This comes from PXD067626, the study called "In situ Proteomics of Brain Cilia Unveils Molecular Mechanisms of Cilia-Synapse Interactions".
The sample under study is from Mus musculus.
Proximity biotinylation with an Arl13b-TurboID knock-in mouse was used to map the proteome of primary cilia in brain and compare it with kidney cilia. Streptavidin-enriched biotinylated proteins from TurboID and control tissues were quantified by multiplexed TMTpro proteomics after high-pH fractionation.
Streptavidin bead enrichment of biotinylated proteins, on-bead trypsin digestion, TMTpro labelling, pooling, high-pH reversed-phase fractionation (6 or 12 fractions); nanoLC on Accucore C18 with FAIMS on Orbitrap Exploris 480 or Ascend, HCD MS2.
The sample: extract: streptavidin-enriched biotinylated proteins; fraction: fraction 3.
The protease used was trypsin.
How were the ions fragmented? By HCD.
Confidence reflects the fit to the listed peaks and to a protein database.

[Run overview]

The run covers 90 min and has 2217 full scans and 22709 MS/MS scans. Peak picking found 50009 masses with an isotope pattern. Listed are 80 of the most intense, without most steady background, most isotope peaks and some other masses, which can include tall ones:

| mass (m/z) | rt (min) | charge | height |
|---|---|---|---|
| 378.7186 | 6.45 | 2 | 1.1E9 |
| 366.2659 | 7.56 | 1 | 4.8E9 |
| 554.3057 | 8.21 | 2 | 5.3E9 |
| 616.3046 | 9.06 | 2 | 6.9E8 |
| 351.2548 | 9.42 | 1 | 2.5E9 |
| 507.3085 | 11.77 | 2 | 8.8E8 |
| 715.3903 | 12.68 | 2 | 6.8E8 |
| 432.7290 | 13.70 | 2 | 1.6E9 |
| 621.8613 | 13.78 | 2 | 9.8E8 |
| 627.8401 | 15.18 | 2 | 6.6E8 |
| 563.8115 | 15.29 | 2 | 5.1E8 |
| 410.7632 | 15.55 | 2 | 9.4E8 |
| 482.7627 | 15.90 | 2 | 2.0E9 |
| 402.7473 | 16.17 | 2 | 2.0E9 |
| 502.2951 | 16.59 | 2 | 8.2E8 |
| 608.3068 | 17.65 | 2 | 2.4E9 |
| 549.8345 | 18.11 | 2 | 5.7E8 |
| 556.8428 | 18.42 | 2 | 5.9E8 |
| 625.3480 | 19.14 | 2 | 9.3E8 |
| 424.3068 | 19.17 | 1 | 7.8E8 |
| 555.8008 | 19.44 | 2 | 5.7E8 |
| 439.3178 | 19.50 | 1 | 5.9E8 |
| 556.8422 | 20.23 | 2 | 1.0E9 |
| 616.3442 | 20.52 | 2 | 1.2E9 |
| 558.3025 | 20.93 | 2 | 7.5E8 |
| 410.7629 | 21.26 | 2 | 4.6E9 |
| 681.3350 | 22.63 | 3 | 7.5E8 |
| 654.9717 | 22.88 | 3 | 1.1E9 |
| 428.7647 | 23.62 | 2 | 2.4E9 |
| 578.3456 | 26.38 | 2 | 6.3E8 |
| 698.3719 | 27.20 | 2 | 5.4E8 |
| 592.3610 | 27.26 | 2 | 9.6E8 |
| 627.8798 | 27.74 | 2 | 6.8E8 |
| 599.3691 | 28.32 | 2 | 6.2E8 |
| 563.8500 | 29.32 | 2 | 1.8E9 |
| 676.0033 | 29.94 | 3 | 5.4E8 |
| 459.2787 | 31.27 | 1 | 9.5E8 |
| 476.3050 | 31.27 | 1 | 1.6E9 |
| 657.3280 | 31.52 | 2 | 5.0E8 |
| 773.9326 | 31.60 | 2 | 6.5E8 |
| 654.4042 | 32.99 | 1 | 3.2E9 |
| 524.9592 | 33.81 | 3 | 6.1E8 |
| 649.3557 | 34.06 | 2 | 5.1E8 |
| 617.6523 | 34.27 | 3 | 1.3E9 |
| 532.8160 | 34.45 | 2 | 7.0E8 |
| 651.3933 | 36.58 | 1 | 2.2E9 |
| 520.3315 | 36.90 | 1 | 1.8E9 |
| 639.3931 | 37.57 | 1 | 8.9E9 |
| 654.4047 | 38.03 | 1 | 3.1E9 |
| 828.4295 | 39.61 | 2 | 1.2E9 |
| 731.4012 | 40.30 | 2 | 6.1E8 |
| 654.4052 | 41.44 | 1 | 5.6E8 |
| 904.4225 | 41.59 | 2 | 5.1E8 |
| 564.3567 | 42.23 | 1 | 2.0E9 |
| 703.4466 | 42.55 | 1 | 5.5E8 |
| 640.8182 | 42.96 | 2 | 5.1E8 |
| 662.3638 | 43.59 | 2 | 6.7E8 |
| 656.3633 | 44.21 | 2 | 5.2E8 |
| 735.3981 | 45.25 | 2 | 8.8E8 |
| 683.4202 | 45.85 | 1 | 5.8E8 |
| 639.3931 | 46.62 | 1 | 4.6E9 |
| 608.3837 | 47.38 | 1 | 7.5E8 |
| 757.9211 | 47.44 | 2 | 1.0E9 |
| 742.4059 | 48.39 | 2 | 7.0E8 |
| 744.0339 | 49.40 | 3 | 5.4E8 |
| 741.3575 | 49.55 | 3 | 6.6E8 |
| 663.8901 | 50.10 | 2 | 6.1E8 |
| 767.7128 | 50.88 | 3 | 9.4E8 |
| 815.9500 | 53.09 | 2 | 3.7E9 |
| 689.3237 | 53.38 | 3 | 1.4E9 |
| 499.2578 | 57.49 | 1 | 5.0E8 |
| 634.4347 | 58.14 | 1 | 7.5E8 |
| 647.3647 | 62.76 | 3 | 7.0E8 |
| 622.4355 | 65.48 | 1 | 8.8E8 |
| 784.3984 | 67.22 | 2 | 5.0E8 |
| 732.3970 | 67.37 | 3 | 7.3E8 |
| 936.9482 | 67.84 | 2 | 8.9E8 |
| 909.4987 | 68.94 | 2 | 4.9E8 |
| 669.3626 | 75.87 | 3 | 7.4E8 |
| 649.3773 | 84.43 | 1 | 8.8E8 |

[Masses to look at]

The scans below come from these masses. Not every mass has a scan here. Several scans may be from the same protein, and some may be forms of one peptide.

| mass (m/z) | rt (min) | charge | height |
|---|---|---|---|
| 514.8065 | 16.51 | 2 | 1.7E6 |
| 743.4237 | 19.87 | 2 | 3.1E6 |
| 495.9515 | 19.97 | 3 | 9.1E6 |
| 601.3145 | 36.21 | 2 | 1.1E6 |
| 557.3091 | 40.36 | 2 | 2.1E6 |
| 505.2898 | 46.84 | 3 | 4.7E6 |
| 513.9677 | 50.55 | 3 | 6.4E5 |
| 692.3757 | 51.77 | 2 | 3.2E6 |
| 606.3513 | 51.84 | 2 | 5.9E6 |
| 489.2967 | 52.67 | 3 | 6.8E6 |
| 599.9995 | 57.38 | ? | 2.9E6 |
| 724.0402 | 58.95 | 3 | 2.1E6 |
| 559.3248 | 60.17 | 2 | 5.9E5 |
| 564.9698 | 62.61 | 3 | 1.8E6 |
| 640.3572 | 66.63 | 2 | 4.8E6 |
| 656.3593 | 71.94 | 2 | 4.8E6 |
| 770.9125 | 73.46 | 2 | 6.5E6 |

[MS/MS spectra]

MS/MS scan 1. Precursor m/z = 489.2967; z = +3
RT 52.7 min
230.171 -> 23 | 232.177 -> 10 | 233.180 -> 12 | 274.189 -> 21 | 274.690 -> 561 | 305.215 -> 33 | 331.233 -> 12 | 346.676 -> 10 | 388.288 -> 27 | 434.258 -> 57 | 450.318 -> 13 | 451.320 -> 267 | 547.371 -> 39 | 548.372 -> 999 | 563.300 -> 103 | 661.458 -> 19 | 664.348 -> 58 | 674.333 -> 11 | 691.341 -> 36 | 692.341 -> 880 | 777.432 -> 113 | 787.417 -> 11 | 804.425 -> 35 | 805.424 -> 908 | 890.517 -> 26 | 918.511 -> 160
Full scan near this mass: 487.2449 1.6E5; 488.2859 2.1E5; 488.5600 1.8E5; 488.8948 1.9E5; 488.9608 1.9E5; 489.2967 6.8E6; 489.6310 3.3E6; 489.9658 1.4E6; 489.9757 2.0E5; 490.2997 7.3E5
Proposed peptides: {"[+304.2071]-EEELLPK[+304.2071]": "near certain, 99%"}
Marked peaks:
274.690,y2++
305.215,tag ion
331.233,y3++
434.258,b1+
451.320,y1+
548.372,y2+
563.300,b2+
661.458,y3+
664.348,a3+
674.333,b3-H2O+
692.341,b3+
777.432,a4+
787.417,b4-H2O+
805.424,b4+
890.517,a5+
918.511,b5+

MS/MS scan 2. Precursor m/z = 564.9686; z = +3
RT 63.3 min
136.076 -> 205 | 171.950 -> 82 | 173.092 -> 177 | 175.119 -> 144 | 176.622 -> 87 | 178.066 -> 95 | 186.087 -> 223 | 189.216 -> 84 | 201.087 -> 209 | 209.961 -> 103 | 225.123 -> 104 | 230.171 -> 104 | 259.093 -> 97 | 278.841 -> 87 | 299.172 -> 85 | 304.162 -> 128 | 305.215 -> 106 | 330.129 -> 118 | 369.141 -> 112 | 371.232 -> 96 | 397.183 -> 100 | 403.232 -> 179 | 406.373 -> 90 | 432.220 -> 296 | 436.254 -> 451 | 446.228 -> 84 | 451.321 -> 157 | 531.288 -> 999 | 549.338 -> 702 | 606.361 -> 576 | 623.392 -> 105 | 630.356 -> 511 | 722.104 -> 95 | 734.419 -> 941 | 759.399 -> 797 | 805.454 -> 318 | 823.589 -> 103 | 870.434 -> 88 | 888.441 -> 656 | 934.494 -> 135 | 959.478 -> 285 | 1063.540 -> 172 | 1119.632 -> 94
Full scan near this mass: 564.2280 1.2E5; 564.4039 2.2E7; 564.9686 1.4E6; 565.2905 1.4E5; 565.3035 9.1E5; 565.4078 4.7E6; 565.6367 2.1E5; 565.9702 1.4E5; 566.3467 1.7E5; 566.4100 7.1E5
Proposed peptides: {"[+304.2071]-MLGQAEEVVQER": "near certain, 99%"}
Marked peaks:
173.092,internal AE-CO
175.119,y1+
186.087,internal GQ
201.087,internal AE
259.093,internal EE
299.172,internal LGQ
304.162,y2+
305.215,tag ion
330.129,internal AEE
432.220,y3+
436.254,b1+
531.288,y4+
549.338,b2+
606.361,b3+
630.356,y5+
734.419,b4+
759.399,y6+
805.454,b5+
870.434,y7-H2O+
888.441,y7+
934.494,b6+
959.478,y8+
1063.540,b7+

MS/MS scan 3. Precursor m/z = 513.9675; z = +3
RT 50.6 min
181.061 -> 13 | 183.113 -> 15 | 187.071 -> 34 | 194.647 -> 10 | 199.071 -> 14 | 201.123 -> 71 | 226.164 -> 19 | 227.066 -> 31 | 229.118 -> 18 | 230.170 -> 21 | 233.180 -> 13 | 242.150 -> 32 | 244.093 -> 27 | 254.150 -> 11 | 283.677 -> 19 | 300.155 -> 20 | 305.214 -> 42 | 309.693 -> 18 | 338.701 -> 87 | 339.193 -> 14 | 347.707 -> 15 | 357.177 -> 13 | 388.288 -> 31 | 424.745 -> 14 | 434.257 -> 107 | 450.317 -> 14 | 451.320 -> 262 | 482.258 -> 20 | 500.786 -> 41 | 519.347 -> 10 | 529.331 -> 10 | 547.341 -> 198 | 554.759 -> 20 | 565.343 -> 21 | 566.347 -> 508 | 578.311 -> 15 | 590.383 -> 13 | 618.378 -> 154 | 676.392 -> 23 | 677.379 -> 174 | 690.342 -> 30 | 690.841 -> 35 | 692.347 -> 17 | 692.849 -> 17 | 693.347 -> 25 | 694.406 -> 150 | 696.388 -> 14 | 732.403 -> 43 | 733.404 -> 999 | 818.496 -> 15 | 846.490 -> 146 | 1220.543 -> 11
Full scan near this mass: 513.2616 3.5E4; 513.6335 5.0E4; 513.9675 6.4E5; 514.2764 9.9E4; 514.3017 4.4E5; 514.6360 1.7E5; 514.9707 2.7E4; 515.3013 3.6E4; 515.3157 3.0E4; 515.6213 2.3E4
Proposed peptides: {"[+304.2071]-ELADLQDK[+304.2071]": "near certain, 99%"}
Marked peaks:
187.071,internal AD
201.123,internal DL-CO
226.164,y1++
229.118,internal DL
242.150,internal LQ
244.093,internal QD
283.677,y2++
300.155,internal LAD
305.214,tag ion
338.701,y3-H2O++
339.193,y3-NH3++
347.707,y3++
357.177,internal DLQ
434.257,b1+
451.320,y1+
519.347,a2+
529.331,b2-H2O+
547.341,b2+
566.347,y2+
590.383,a3+
618.378,b3+
676.392,y3-H2O+
677.379,y3-NH3+
694.406,y3+
733.404,b4+
818.496,a5+
846.490,b5+

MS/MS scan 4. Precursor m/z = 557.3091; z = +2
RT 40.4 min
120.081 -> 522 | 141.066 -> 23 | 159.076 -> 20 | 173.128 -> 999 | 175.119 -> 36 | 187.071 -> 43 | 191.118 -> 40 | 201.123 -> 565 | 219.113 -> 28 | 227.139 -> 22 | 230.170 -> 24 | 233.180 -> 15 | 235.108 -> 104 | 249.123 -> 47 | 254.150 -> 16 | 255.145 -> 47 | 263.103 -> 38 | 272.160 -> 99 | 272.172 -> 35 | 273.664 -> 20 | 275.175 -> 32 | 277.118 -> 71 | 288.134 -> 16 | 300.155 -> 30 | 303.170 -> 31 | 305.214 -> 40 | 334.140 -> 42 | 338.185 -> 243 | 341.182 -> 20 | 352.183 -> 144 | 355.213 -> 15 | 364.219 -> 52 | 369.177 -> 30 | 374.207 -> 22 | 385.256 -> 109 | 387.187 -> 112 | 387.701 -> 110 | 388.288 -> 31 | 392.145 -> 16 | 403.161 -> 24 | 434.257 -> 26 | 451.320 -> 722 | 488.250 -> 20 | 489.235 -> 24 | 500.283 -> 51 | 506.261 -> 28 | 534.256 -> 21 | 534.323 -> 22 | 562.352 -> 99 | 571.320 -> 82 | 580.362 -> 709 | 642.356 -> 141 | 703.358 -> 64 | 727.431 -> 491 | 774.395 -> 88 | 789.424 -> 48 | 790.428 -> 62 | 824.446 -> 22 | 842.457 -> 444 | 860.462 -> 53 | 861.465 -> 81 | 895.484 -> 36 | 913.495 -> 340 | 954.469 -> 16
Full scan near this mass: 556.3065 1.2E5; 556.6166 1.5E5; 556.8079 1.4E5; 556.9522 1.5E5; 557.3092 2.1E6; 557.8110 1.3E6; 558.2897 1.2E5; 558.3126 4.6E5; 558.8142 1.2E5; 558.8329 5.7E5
Proposed peptides: {"SLADFEK[+304.2071]": "near certain, 98%"}
Marked peaks:
120.081,F immonium
159.076,internal AD-CO
173.128,a2+
187.071,internal AD
201.123,b2+
235.108,internal DF-CO
249.123,internal FE-CO
254.150,b3-H2O+
263.103,internal DF
272.160,b3+
277.118,internal FE
300.155,internal LAD
305.214,tag ion
334.140,internal ADF
369.177,b4-H2O+
387.187,b4+
392.145,internal DFE
451.320,y1+
506.261,a5+
534.256,b5+
562.352,y2-H2O+
580.362,y2+
727.431,y3+
824.446,y4-H2O+
842.457,y4+
895.484,y5-H2O+
913.495,y5+

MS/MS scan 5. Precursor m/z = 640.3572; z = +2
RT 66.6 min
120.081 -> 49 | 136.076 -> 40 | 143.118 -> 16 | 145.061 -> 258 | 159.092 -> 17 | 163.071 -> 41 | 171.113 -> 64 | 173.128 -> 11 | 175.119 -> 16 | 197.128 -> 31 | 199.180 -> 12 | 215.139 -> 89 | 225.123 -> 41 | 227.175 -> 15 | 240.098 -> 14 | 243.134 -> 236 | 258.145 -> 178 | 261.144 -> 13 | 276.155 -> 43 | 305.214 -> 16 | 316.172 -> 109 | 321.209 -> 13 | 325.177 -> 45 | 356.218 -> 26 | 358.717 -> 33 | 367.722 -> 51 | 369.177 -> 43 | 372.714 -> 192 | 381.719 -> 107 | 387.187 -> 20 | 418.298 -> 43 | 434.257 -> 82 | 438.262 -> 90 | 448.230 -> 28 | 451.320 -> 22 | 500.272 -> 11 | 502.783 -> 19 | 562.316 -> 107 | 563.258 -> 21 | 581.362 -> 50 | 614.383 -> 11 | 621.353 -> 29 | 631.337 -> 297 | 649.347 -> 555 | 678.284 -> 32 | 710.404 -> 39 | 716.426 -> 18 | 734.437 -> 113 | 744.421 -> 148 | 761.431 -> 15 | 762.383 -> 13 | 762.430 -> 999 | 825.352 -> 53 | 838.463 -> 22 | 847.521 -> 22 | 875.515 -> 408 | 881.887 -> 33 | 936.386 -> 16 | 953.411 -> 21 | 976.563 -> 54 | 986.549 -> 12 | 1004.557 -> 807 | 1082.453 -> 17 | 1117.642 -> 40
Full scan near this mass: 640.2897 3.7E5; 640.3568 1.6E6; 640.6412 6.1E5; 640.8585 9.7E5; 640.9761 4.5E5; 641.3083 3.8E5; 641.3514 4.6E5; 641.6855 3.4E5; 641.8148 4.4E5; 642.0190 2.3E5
Proposed peptides: {"[+304.2071]-EQSILELGS": "near certain, 99%"}
Marked peaks:
143.118,internal LG-CO
145.061,y2-H2O+
163.071,y2+
171.113,internal LG
199.180,internal IL-CO
215.139,internal LE-CO
225.123,internal LE-H2O
227.175,internal IL
243.134,internal LE
258.145,y3-H2O+
276.155,y3+
305.214,tag ion
356.218,internal ILE
387.187,y4-H2O+
434.257,b1+
500.272,y5-H2O+
562.316,b2+
621.353,a3+
631.337,b3-H2O+
649.347,b3+
734.437,a4+
744.421,b4-H2O+
762.430,b4+
847.521,a5+
875.515,b5+
976.563,a6+
986.549,b6-H2O+
1004.557,b6+
1117.642,b7+

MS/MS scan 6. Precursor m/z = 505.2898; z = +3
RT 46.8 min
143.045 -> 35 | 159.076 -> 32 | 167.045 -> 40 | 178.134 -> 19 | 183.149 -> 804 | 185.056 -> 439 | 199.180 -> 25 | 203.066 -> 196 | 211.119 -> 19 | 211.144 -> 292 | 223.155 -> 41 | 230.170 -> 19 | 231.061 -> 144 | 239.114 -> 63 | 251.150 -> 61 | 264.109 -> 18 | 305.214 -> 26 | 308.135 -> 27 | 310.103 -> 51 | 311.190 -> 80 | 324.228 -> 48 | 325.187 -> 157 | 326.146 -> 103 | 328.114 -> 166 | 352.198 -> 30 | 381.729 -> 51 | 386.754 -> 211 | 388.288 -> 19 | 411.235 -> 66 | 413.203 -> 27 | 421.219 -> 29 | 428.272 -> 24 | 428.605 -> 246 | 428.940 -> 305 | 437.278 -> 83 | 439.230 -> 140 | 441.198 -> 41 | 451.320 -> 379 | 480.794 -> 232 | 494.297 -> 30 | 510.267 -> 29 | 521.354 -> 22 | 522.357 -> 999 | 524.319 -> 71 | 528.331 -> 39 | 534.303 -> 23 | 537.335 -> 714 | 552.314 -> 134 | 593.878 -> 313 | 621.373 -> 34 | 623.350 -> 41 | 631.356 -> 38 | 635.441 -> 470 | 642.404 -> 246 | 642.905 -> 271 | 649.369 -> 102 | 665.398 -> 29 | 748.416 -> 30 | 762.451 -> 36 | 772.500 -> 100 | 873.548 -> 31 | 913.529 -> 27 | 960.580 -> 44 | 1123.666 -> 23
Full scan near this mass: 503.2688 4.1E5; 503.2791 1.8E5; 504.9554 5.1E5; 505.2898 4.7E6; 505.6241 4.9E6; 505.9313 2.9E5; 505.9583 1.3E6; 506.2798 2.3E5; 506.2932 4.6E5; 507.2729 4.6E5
Proposed peptides: {"DDPIISTHLAK[+304.2071]": "near certain, 99%"}
Marked peaks:
183.149,internal PI-CO
203.066,a2+
211.119,internal TH-CO
211.144,internal PI
223.155,internal HL-CO
231.061,b2+
239.114,internal TH
251.150,internal HL
305.214,tag ion
308.135,internal STH-H2O
310.103,b3-H2O+
324.228,internal PII
326.146,internal STH
328.114,b3+
352.198,internal THL
386.754,y4++
413.203,a4+
428.272,y5-H2O++
428.605,y9+++
428.940,y9+++ isotope
437.278,y5++
439.230,internal ISTH
441.198,b4+
451.320,y1+
480.794,y6++
522.357,y2+
528.331,y7-H2O++
537.335,y7++
593.878,y8++
635.441,y3+
642.404,y9++
642.905,y9++ isotope
649.369,internal PIISTH
772.500,y4+
873.548,y5+
960.580,y6+

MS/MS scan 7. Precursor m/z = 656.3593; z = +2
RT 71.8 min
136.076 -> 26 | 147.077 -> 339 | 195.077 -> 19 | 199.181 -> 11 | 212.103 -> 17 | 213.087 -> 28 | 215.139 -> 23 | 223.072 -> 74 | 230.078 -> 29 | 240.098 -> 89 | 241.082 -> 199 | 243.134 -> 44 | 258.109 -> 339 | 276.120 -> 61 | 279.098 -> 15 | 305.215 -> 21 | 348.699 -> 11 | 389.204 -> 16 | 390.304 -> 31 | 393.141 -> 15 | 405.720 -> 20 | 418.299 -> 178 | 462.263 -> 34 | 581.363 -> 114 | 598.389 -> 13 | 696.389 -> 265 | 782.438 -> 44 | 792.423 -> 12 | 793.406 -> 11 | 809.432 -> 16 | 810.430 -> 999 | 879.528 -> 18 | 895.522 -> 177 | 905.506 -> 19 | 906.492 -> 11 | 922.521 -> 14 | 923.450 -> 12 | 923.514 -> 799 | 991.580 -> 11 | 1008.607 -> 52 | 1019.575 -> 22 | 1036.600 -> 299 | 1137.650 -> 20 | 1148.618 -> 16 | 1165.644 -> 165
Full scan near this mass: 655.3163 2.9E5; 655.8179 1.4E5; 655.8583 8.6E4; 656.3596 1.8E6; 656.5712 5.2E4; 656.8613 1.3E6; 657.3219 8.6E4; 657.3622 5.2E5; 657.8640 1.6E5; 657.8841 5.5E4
Proposed peptides: {"[+304.2071]-LYDNLLEQ": "near certain, 99%"}
Marked peaks:
136.076,Y immonium
147.077,y1+
215.139,internal LE-CO
230.078,internal DN
243.134,internal LE
258.109,y2-H2O+
276.120,y2+
279.098,internal YD
305.215,tag ion
389.204,y3+
390.304,a1+
393.141,internal YDN
418.299,b1+
581.363,b2+
696.389,b3+
782.438,a4+
792.423,b4-H2O+
793.406,b4-NH3+
810.430,b4+
895.522,a5+
905.506,b5-H2O+
906.492,b5-NH3+
923.514,b5+
1008.607,a6+
1019.575,b6-NH3+
1036.600,b6+
1137.650,a7+
1148.618,b7-NH3+
1165.644,b7+

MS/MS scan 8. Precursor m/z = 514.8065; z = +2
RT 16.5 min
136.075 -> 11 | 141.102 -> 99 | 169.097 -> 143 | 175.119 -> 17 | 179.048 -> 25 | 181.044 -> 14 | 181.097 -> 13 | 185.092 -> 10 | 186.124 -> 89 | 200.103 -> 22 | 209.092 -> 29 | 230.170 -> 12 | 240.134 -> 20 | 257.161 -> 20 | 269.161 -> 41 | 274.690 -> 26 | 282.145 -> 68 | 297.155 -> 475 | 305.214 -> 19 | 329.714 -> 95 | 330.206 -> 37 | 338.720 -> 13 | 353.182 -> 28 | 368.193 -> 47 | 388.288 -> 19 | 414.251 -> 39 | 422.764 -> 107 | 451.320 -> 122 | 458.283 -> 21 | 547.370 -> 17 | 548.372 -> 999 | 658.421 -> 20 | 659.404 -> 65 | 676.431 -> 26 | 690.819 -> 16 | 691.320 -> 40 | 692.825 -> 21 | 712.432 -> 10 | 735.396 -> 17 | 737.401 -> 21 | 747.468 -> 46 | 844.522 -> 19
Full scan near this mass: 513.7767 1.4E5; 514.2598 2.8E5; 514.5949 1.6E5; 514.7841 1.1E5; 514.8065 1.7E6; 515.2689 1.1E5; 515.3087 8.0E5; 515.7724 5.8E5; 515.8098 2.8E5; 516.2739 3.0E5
Proposed peptides: {"[+42.0106]-AAPAQPK[+304.2071]": "near certain, 99%"}
Marked peaks:
141.102,internal AP-CO
169.097,internal AP
185.092,b2+
200.103,internal AQ
240.134,internal APA
282.145,b3+
297.155,internal PAQ
305.214,tag ion
353.182,b4+
368.193,internal APAQ
414.251,y5-NH3++
422.764,y5++
451.320,y1+
458.283,y6++
548.372,y2+
658.421,y3-H2O+
659.404,y3-NH3+
676.431,y3+
747.468,y4+
844.522,y5+

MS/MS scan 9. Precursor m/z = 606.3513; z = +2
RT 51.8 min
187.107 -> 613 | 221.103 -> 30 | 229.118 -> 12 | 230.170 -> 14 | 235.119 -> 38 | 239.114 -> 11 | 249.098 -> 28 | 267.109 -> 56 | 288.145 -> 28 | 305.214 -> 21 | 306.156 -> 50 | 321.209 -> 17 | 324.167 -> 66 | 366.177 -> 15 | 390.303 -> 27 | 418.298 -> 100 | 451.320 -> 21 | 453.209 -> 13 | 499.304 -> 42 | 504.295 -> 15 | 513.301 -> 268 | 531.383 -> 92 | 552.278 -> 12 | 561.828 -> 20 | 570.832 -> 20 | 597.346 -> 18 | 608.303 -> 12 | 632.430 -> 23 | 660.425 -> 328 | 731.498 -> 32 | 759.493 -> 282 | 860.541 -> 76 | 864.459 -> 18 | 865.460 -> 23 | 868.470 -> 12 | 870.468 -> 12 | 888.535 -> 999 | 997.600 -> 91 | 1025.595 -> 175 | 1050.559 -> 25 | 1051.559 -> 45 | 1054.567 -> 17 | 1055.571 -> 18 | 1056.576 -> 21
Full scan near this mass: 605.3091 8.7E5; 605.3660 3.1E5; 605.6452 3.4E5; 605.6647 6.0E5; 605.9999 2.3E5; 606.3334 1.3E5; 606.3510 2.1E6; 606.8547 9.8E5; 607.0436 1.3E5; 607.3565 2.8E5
Proposed peptides: {"[+304.2071]-LLEVEHPA": "near certain, 99%"}
Marked peaks:
187.107,y2+
229.118,internal EV
235.119,internal HP
239.114,internal EH-CO
249.098,internal EH-H2O
267.109,internal EH
305.214,tag ion
306.156,y3-H2O+
324.167,y3+
366.177,internal VEH
390.303,a1+
418.298,b1+
453.209,y4+
504.295,b6-H2O++
513.301,b6++
531.383,b2+
552.278,y5+
561.828,b7++
597.346,prec-H2O++
632.430,a3+
660.425,b3+
731.498,a4+
759.493,b4+
860.541,a5+
888.535,b5+
997.600,a6+
1025.595,b6+

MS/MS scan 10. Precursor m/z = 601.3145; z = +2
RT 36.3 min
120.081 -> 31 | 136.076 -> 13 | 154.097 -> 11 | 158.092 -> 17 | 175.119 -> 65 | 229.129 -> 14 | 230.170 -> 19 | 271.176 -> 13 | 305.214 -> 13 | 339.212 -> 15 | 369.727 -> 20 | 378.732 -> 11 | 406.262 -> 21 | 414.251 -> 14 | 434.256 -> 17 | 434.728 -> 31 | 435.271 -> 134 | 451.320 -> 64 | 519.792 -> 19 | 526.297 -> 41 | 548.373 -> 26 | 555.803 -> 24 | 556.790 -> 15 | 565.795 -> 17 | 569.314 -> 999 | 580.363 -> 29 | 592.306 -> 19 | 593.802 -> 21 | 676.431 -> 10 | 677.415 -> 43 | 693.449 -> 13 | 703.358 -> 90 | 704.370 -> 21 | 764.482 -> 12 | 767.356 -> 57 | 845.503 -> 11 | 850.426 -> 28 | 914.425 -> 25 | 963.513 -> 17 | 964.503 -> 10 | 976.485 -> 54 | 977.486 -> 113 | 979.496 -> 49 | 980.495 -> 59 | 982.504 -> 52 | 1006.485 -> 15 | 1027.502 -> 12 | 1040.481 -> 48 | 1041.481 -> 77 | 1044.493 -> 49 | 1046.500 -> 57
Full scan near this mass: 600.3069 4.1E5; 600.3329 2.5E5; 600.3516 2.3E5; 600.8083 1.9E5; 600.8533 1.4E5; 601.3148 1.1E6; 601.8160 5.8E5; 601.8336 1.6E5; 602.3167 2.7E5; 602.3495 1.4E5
Proposed peptides: {"[+304.2071]-EM[+15.9949]ADFLR": "toss-up, 55%", "[+304.2071]-EEM[+15.9949]GFLR": "toss-up, 40%"}
More than one sequence is compatible with the scan.
Marked peaks (first sequence):
120.081,F immonium
158.092,y1-NH3+
175.119,y1+
271.176,y2-NH3+
305.214,tag ion
406.262,a1+
434.256,b1+
435.271,y3+
569.314,prec-CH4SO++
592.306,prec-H2O++
703.358,b4-CH4SO+
704.370,y6-CH4SO+
767.356,b4+
850.426,b5-CH4SO+
914.425,b5+
963.513,b6-CH4SO+
1027.502,b6+

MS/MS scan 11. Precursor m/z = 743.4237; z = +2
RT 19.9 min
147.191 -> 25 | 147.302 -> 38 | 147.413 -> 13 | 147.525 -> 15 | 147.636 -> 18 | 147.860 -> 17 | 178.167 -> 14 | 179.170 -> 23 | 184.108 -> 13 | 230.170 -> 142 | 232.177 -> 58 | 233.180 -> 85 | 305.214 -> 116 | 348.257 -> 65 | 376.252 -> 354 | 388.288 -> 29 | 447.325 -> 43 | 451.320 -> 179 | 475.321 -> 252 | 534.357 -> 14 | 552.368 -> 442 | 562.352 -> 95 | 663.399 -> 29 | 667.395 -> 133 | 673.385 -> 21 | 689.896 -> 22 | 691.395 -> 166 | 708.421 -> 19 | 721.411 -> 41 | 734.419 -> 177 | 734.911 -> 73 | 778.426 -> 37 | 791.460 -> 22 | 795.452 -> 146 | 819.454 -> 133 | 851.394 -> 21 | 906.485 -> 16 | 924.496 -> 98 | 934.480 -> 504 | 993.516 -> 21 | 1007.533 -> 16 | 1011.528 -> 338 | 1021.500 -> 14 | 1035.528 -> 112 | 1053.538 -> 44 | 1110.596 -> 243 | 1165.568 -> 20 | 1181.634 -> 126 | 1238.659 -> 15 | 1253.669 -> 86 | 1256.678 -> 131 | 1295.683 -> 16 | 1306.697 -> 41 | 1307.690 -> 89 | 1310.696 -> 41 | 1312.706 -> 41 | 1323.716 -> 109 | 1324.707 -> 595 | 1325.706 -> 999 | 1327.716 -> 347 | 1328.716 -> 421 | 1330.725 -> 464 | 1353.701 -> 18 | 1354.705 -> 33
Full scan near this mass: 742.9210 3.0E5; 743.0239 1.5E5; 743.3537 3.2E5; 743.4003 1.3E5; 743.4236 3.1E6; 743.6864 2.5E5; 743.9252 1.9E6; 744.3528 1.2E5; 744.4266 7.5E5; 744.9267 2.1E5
Proposed peptides: {"[+304.2071]-AVSEQDTK[+304.2071]": "near certain, 99%"}
Marked peaks:
305.214,tag ion
348.257,a1+
376.252,b1+
447.325,a2+
451.320,y1+
475.321,b2+
534.357,a3+
552.368,y2+
562.352,b3+
663.399,a4+
667.395,y3+
673.385,b4-H2O+
691.395,b4+
734.419,prec-H2O++
734.911,prec-NH3++
778.426,y4-NH3+
791.460,a5+
795.452,y4+
819.454,b5+
906.485,y5-H2O+
924.496,y5+
934.480,b6+
993.516,y6-H2O+
1007.533,a7+
1011.528,y6+
1035.528,b7+
1110.596,y7+

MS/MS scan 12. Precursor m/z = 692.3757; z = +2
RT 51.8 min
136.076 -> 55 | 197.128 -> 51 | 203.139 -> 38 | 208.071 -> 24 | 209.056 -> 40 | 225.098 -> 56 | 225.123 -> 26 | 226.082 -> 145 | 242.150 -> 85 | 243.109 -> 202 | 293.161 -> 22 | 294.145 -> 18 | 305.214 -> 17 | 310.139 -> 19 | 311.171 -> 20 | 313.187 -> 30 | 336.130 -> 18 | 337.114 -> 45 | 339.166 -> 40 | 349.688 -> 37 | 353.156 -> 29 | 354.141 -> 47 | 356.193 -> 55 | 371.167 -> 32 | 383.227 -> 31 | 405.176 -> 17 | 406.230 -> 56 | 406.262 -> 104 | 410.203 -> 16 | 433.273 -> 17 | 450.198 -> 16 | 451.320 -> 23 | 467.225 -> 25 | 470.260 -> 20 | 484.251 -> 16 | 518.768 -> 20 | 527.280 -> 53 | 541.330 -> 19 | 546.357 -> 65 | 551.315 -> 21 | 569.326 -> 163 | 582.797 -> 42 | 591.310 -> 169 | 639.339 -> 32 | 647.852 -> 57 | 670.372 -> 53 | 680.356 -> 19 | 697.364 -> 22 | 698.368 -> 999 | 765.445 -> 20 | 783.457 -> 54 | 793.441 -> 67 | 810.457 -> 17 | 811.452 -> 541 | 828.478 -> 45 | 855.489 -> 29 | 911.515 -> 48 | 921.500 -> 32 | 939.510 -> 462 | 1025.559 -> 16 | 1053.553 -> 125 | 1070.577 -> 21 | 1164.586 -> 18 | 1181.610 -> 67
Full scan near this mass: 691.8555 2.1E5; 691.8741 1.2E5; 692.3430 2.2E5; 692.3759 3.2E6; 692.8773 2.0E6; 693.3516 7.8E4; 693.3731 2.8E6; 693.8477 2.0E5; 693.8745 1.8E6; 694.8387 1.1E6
Proposed peptides: {"[+304.2071]-TYELQNQLA": "near certain, 99%"}
Marked peaks:
136.076,Y immonium
203.139,y2+
242.150,internal LQ
243.109,internal QN
305.214,tag ion
313.187,y3-H2O+
356.193,internal LQN
371.167,internal QNQ
406.262,b1+
484.251,internal LQNQ
541.330,a2+
551.315,b2-H2O+
569.326,b2+
670.372,a3+
680.356,b3-H2O+
698.368,b3+
783.457,a4+
793.441,b4-H2O+
811.452,b4+
911.515,a5+
921.500,b5-H2O+
939.510,b5+
1025.559,a6+
1053.553,b6+
1164.586,b7-NH3+
1181.610,b7+

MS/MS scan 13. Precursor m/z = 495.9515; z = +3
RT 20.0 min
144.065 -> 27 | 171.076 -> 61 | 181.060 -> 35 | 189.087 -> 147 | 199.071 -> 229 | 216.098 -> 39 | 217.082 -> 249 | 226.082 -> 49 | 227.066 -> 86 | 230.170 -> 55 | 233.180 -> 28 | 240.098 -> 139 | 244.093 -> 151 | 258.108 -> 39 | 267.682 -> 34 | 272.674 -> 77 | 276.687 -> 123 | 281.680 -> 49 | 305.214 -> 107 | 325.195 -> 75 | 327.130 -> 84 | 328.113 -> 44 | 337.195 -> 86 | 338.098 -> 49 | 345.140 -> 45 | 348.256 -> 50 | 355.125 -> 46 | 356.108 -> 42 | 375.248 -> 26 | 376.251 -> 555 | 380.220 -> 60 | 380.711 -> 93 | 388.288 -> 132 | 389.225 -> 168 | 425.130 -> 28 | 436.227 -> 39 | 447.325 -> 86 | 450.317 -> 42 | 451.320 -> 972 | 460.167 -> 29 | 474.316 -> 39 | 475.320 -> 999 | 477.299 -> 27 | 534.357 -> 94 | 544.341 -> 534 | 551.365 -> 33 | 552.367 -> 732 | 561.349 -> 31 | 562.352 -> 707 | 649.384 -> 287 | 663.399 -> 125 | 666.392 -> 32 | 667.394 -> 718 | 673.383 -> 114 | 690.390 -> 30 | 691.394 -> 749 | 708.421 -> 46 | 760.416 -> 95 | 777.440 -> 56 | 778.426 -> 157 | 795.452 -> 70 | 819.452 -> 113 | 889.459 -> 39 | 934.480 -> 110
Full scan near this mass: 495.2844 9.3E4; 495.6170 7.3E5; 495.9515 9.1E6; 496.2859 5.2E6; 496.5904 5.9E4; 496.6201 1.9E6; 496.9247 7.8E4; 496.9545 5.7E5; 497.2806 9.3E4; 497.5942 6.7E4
Same neutral mass as scan 11, in a different charge state and at about the same time. The peaks in common include scan 11's b3+, b4+, b5+, b6+, y1+, y2+, y3+ and y4+.
Proposed peptides: {"[+304.2071]-AVSEQDTK[+304.2071]": "near certain, 99%"}
Marked peaks:
189.087,internal SE-CO
199.071,internal SE-H2O
216.098,internal QD-CO
217.082,internal SE
240.098,internal EQ-H2O
244.093,internal QD
258.108,internal EQ
267.682,y2-H2O++
276.687,y2++
305.214,tag ion
325.195,y3-H2O++
327.130,internal SEQ-H2O
345.140,internal SEQ
348.256,a1+
376.251,b1+
389.225,y4-H2O++
447.325,a2+
451.320,y1+
460.167,internal SEQD
475.320,b2+
534.357,a3+
544.341,b3-H2O+
552.367,y2+
562.352,b3+
649.384,y3-H2O+
663.399,a4+
667.394,y3+
673.383,b4-H2O+
691.394,b4+
777.440,y4-H2O+
778.426,y4-NH3+
795.452,y4+
819.452,b5+
934.480,b6+

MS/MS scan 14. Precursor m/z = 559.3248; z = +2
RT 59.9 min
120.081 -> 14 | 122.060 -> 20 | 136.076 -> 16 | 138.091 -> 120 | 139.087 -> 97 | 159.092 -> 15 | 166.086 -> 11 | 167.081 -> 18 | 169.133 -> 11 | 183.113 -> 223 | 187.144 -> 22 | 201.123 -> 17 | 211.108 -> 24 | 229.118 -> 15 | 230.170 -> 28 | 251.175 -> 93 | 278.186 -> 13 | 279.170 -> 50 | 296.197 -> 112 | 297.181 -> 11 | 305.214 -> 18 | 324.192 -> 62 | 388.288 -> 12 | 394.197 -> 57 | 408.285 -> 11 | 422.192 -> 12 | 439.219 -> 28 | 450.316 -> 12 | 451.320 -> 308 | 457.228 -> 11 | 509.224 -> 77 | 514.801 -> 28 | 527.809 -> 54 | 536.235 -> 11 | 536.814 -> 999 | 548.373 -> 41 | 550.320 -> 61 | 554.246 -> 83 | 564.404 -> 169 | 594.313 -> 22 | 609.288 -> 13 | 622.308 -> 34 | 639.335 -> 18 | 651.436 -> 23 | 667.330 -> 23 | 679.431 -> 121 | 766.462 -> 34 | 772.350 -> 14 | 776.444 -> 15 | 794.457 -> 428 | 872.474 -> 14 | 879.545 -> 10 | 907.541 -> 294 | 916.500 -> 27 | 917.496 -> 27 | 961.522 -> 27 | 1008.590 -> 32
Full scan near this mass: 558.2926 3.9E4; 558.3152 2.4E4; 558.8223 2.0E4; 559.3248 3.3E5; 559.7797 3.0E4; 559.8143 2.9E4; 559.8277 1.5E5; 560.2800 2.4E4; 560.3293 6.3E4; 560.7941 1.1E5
Proposed peptides: {"[+42.0106]-APLDDLK[+304.2071]": "toss-up, 55%", "[+42.0106]-APLDLDK[+304.2071]": "long shot, 20%"}
The peaks leave doubt about the order of one residue pair.
Marked peaks (first sequence):
183.113,a2+
201.123,internal LD-CO
211.108,b2+
229.118,internal LD
296.197,a3+
305.214,tag ion
324.192,b3+
439.219,b4+
451.320,y1+
457.228,internal LDDL
536.235,b5-H2O+
550.320,prec-H2O++
554.246,b5+
564.404,y2+
639.335,a6+
667.330,b6+
679.431,y3+
776.444,y4-H2O+
794.457,y4+
907.541,y5+

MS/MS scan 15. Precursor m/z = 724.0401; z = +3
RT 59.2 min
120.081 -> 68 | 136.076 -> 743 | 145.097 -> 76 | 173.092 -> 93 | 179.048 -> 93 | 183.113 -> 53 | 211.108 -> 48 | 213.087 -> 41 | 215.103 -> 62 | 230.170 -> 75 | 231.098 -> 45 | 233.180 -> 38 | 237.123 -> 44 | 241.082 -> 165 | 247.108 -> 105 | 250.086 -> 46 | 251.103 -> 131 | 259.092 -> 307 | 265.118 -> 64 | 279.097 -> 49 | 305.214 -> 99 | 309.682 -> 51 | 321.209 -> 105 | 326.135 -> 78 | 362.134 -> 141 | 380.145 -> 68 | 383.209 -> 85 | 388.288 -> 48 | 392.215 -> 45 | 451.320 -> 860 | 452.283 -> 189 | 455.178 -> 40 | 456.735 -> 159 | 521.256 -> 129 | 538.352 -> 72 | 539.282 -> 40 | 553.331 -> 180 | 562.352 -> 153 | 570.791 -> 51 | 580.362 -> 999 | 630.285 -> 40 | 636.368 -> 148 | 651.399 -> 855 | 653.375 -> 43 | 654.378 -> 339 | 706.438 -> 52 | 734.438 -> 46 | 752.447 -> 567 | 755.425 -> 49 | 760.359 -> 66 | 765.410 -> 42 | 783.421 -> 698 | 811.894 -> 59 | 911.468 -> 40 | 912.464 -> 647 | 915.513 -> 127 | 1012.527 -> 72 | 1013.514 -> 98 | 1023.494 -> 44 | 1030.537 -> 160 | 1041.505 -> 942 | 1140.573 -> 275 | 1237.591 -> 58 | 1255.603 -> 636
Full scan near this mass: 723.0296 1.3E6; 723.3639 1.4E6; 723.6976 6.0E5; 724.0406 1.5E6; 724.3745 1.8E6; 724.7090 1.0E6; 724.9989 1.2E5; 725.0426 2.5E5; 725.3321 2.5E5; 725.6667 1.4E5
Proposed peptides: {"[+304.2071]-FTTEEEVDYTAEK[+304.2071]": "near certain, 99%"}
Marked peaks:
120.081,F immonium
136.076,Y immonium
145.097,internal TA-CO
173.092,internal TA
213.087,internal TE-H2O
215.103,internal VD
231.098,internal TE
237.123,internal YT-CO
241.082,internal EE-H2O
247.108,internal YT-H2O
251.103,internal DY-CO
259.092,internal EE
265.118,internal YT
279.097,internal DY
305.214,tag ion
362.134,internal DYT-H2O
380.145,internal DYT
451.320,y1+
452.283,b1+
553.331,b2+
562.352,y2-H2O+
580.362,y2+
636.368,b3-H2O+
651.399,y3+
654.378,b3+
734.438,y4-H2O+
752.447,y4+
755.425,a4+
765.410,b4-H2O+
783.421,b4+
912.464,b5+
915.513,y5+
1012.527,y6-H2O+
1013.514,y6-NH3+
1023.494,b6-H2O+
1030.537,y6+
1041.505,b6+
1140.573,b7+
1237.591,b8-H2O+
1255.603,b8+

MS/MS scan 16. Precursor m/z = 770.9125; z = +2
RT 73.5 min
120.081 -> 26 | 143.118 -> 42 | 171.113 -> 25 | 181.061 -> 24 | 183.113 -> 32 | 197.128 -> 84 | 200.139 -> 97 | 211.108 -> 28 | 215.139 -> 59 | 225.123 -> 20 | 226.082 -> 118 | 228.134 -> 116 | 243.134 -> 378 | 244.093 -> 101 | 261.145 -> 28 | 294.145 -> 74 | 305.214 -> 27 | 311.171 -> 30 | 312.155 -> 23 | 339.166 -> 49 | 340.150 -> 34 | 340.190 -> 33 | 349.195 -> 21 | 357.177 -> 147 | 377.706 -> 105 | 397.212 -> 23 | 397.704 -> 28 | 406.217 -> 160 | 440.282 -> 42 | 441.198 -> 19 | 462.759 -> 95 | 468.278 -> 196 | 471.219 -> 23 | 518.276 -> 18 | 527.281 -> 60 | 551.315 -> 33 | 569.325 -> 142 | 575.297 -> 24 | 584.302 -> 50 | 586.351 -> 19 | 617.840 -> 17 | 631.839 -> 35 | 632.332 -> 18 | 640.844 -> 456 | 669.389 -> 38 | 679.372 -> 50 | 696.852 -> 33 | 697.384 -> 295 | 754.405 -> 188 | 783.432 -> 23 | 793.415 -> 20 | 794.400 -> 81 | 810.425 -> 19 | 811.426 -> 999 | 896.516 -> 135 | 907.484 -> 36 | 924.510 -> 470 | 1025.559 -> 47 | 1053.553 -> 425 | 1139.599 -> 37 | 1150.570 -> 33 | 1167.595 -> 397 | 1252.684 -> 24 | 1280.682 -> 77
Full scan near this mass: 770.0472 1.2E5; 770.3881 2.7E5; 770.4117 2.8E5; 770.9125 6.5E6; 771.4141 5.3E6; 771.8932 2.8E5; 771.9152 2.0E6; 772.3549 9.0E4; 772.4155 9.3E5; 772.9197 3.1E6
Proposed peptides: {"[+304.2071]-YTQGGLENLEL": "near certain, 99%"}
Marked peaks:
143.118,internal GL-CO
171.113,internal GL
200.139,internal NL-CO
226.082,internal EN-H2O
228.134,internal NL
243.134,y2-H2O+
244.093,internal EN
261.145,y2+
305.214,tag ion
339.166,internal LEN-H2O
357.177,internal LEN
440.282,a1+
468.278,b1+
551.315,b2-H2O+
569.325,b2+
669.389,a3+
679.372,b3-H2O+
697.384,b3+
754.405,b4+
783.432,a5+
793.415,b5-H2O+
794.400,b5-NH3+
811.426,b5+
896.516,a6+
907.484,b6-NH3+
924.510,b6+
1025.559,a7+
1053.553,b7+
1139.599,a8+
1150.570,b8-NH3+
1167.595,b8+
1252.684,a9+
1280.682,b9+

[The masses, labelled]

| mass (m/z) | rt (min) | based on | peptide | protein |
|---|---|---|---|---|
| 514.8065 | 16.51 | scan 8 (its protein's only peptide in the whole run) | [+42.0106]-AAPAQPK[+304.2071] | Aqr (rests on one peptide) |
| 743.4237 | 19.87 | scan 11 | [+304.2071]-AVSEQDTK[+304.2071] | Th |
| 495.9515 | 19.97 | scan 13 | [+304.2071]-AVSEQDTK[+304.2071] | Th |
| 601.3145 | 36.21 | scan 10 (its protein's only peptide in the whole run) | [+304.2071]-EM[+15.9949]ADFLR (uncertain) | Bmerb1, if the peptide is right (rests on one peptide) |
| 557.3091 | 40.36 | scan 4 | SLADFEK[+304.2071] | Psmd11 |
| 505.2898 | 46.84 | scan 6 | DDPIISTHLAK[+304.2071] | Psmd11 |
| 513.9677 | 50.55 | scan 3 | [+304.2071]-ELADLQDK[+304.2071] | Tcp1 |
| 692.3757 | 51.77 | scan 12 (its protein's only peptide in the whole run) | [+304.2071]-TYELQNQLA | Fsd1 (rests on one peptide) |
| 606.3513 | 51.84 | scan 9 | [+304.2071]-LLEVEHPA | Tcp1 |
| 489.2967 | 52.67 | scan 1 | [+304.2071]-EEELLPK[+304.2071] | Rdh14 |
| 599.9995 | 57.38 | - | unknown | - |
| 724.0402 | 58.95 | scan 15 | [+304.2071]-FTTEEEVDYTAEK[+304.2071] | Nfs1 |
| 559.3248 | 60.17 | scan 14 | [+42.0106]-APLDDLK[+304.2071] (uncertain) | - |
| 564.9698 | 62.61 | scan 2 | [+304.2071]-MLGQAEEVVQER | Tcp1 |
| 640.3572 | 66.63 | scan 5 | [+304.2071]-EQSILELGS | Psmd11 |
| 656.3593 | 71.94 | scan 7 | [+304.2071]-LYDNLLEQ | Psmd11 |
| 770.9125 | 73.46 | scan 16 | [+304.2071]-YTQGGLENLEL | Emc2 |

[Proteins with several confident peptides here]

- Scans 2, 3 and 9: 3 peptides of T-complex protein 1 subunit alpha (Tcp1, P11983). These scans cover residues 64-71, 77-84 and 344-355 of its 556 residues.
- Scans 4, 5, 6 and 7: 4 peptides of 26S proteasome non-ATPase regulatory subunit 11 (Psmd11, Q8BG32). These scans cover residues 47-55, 298-304 and 315-333 of its 422 residues.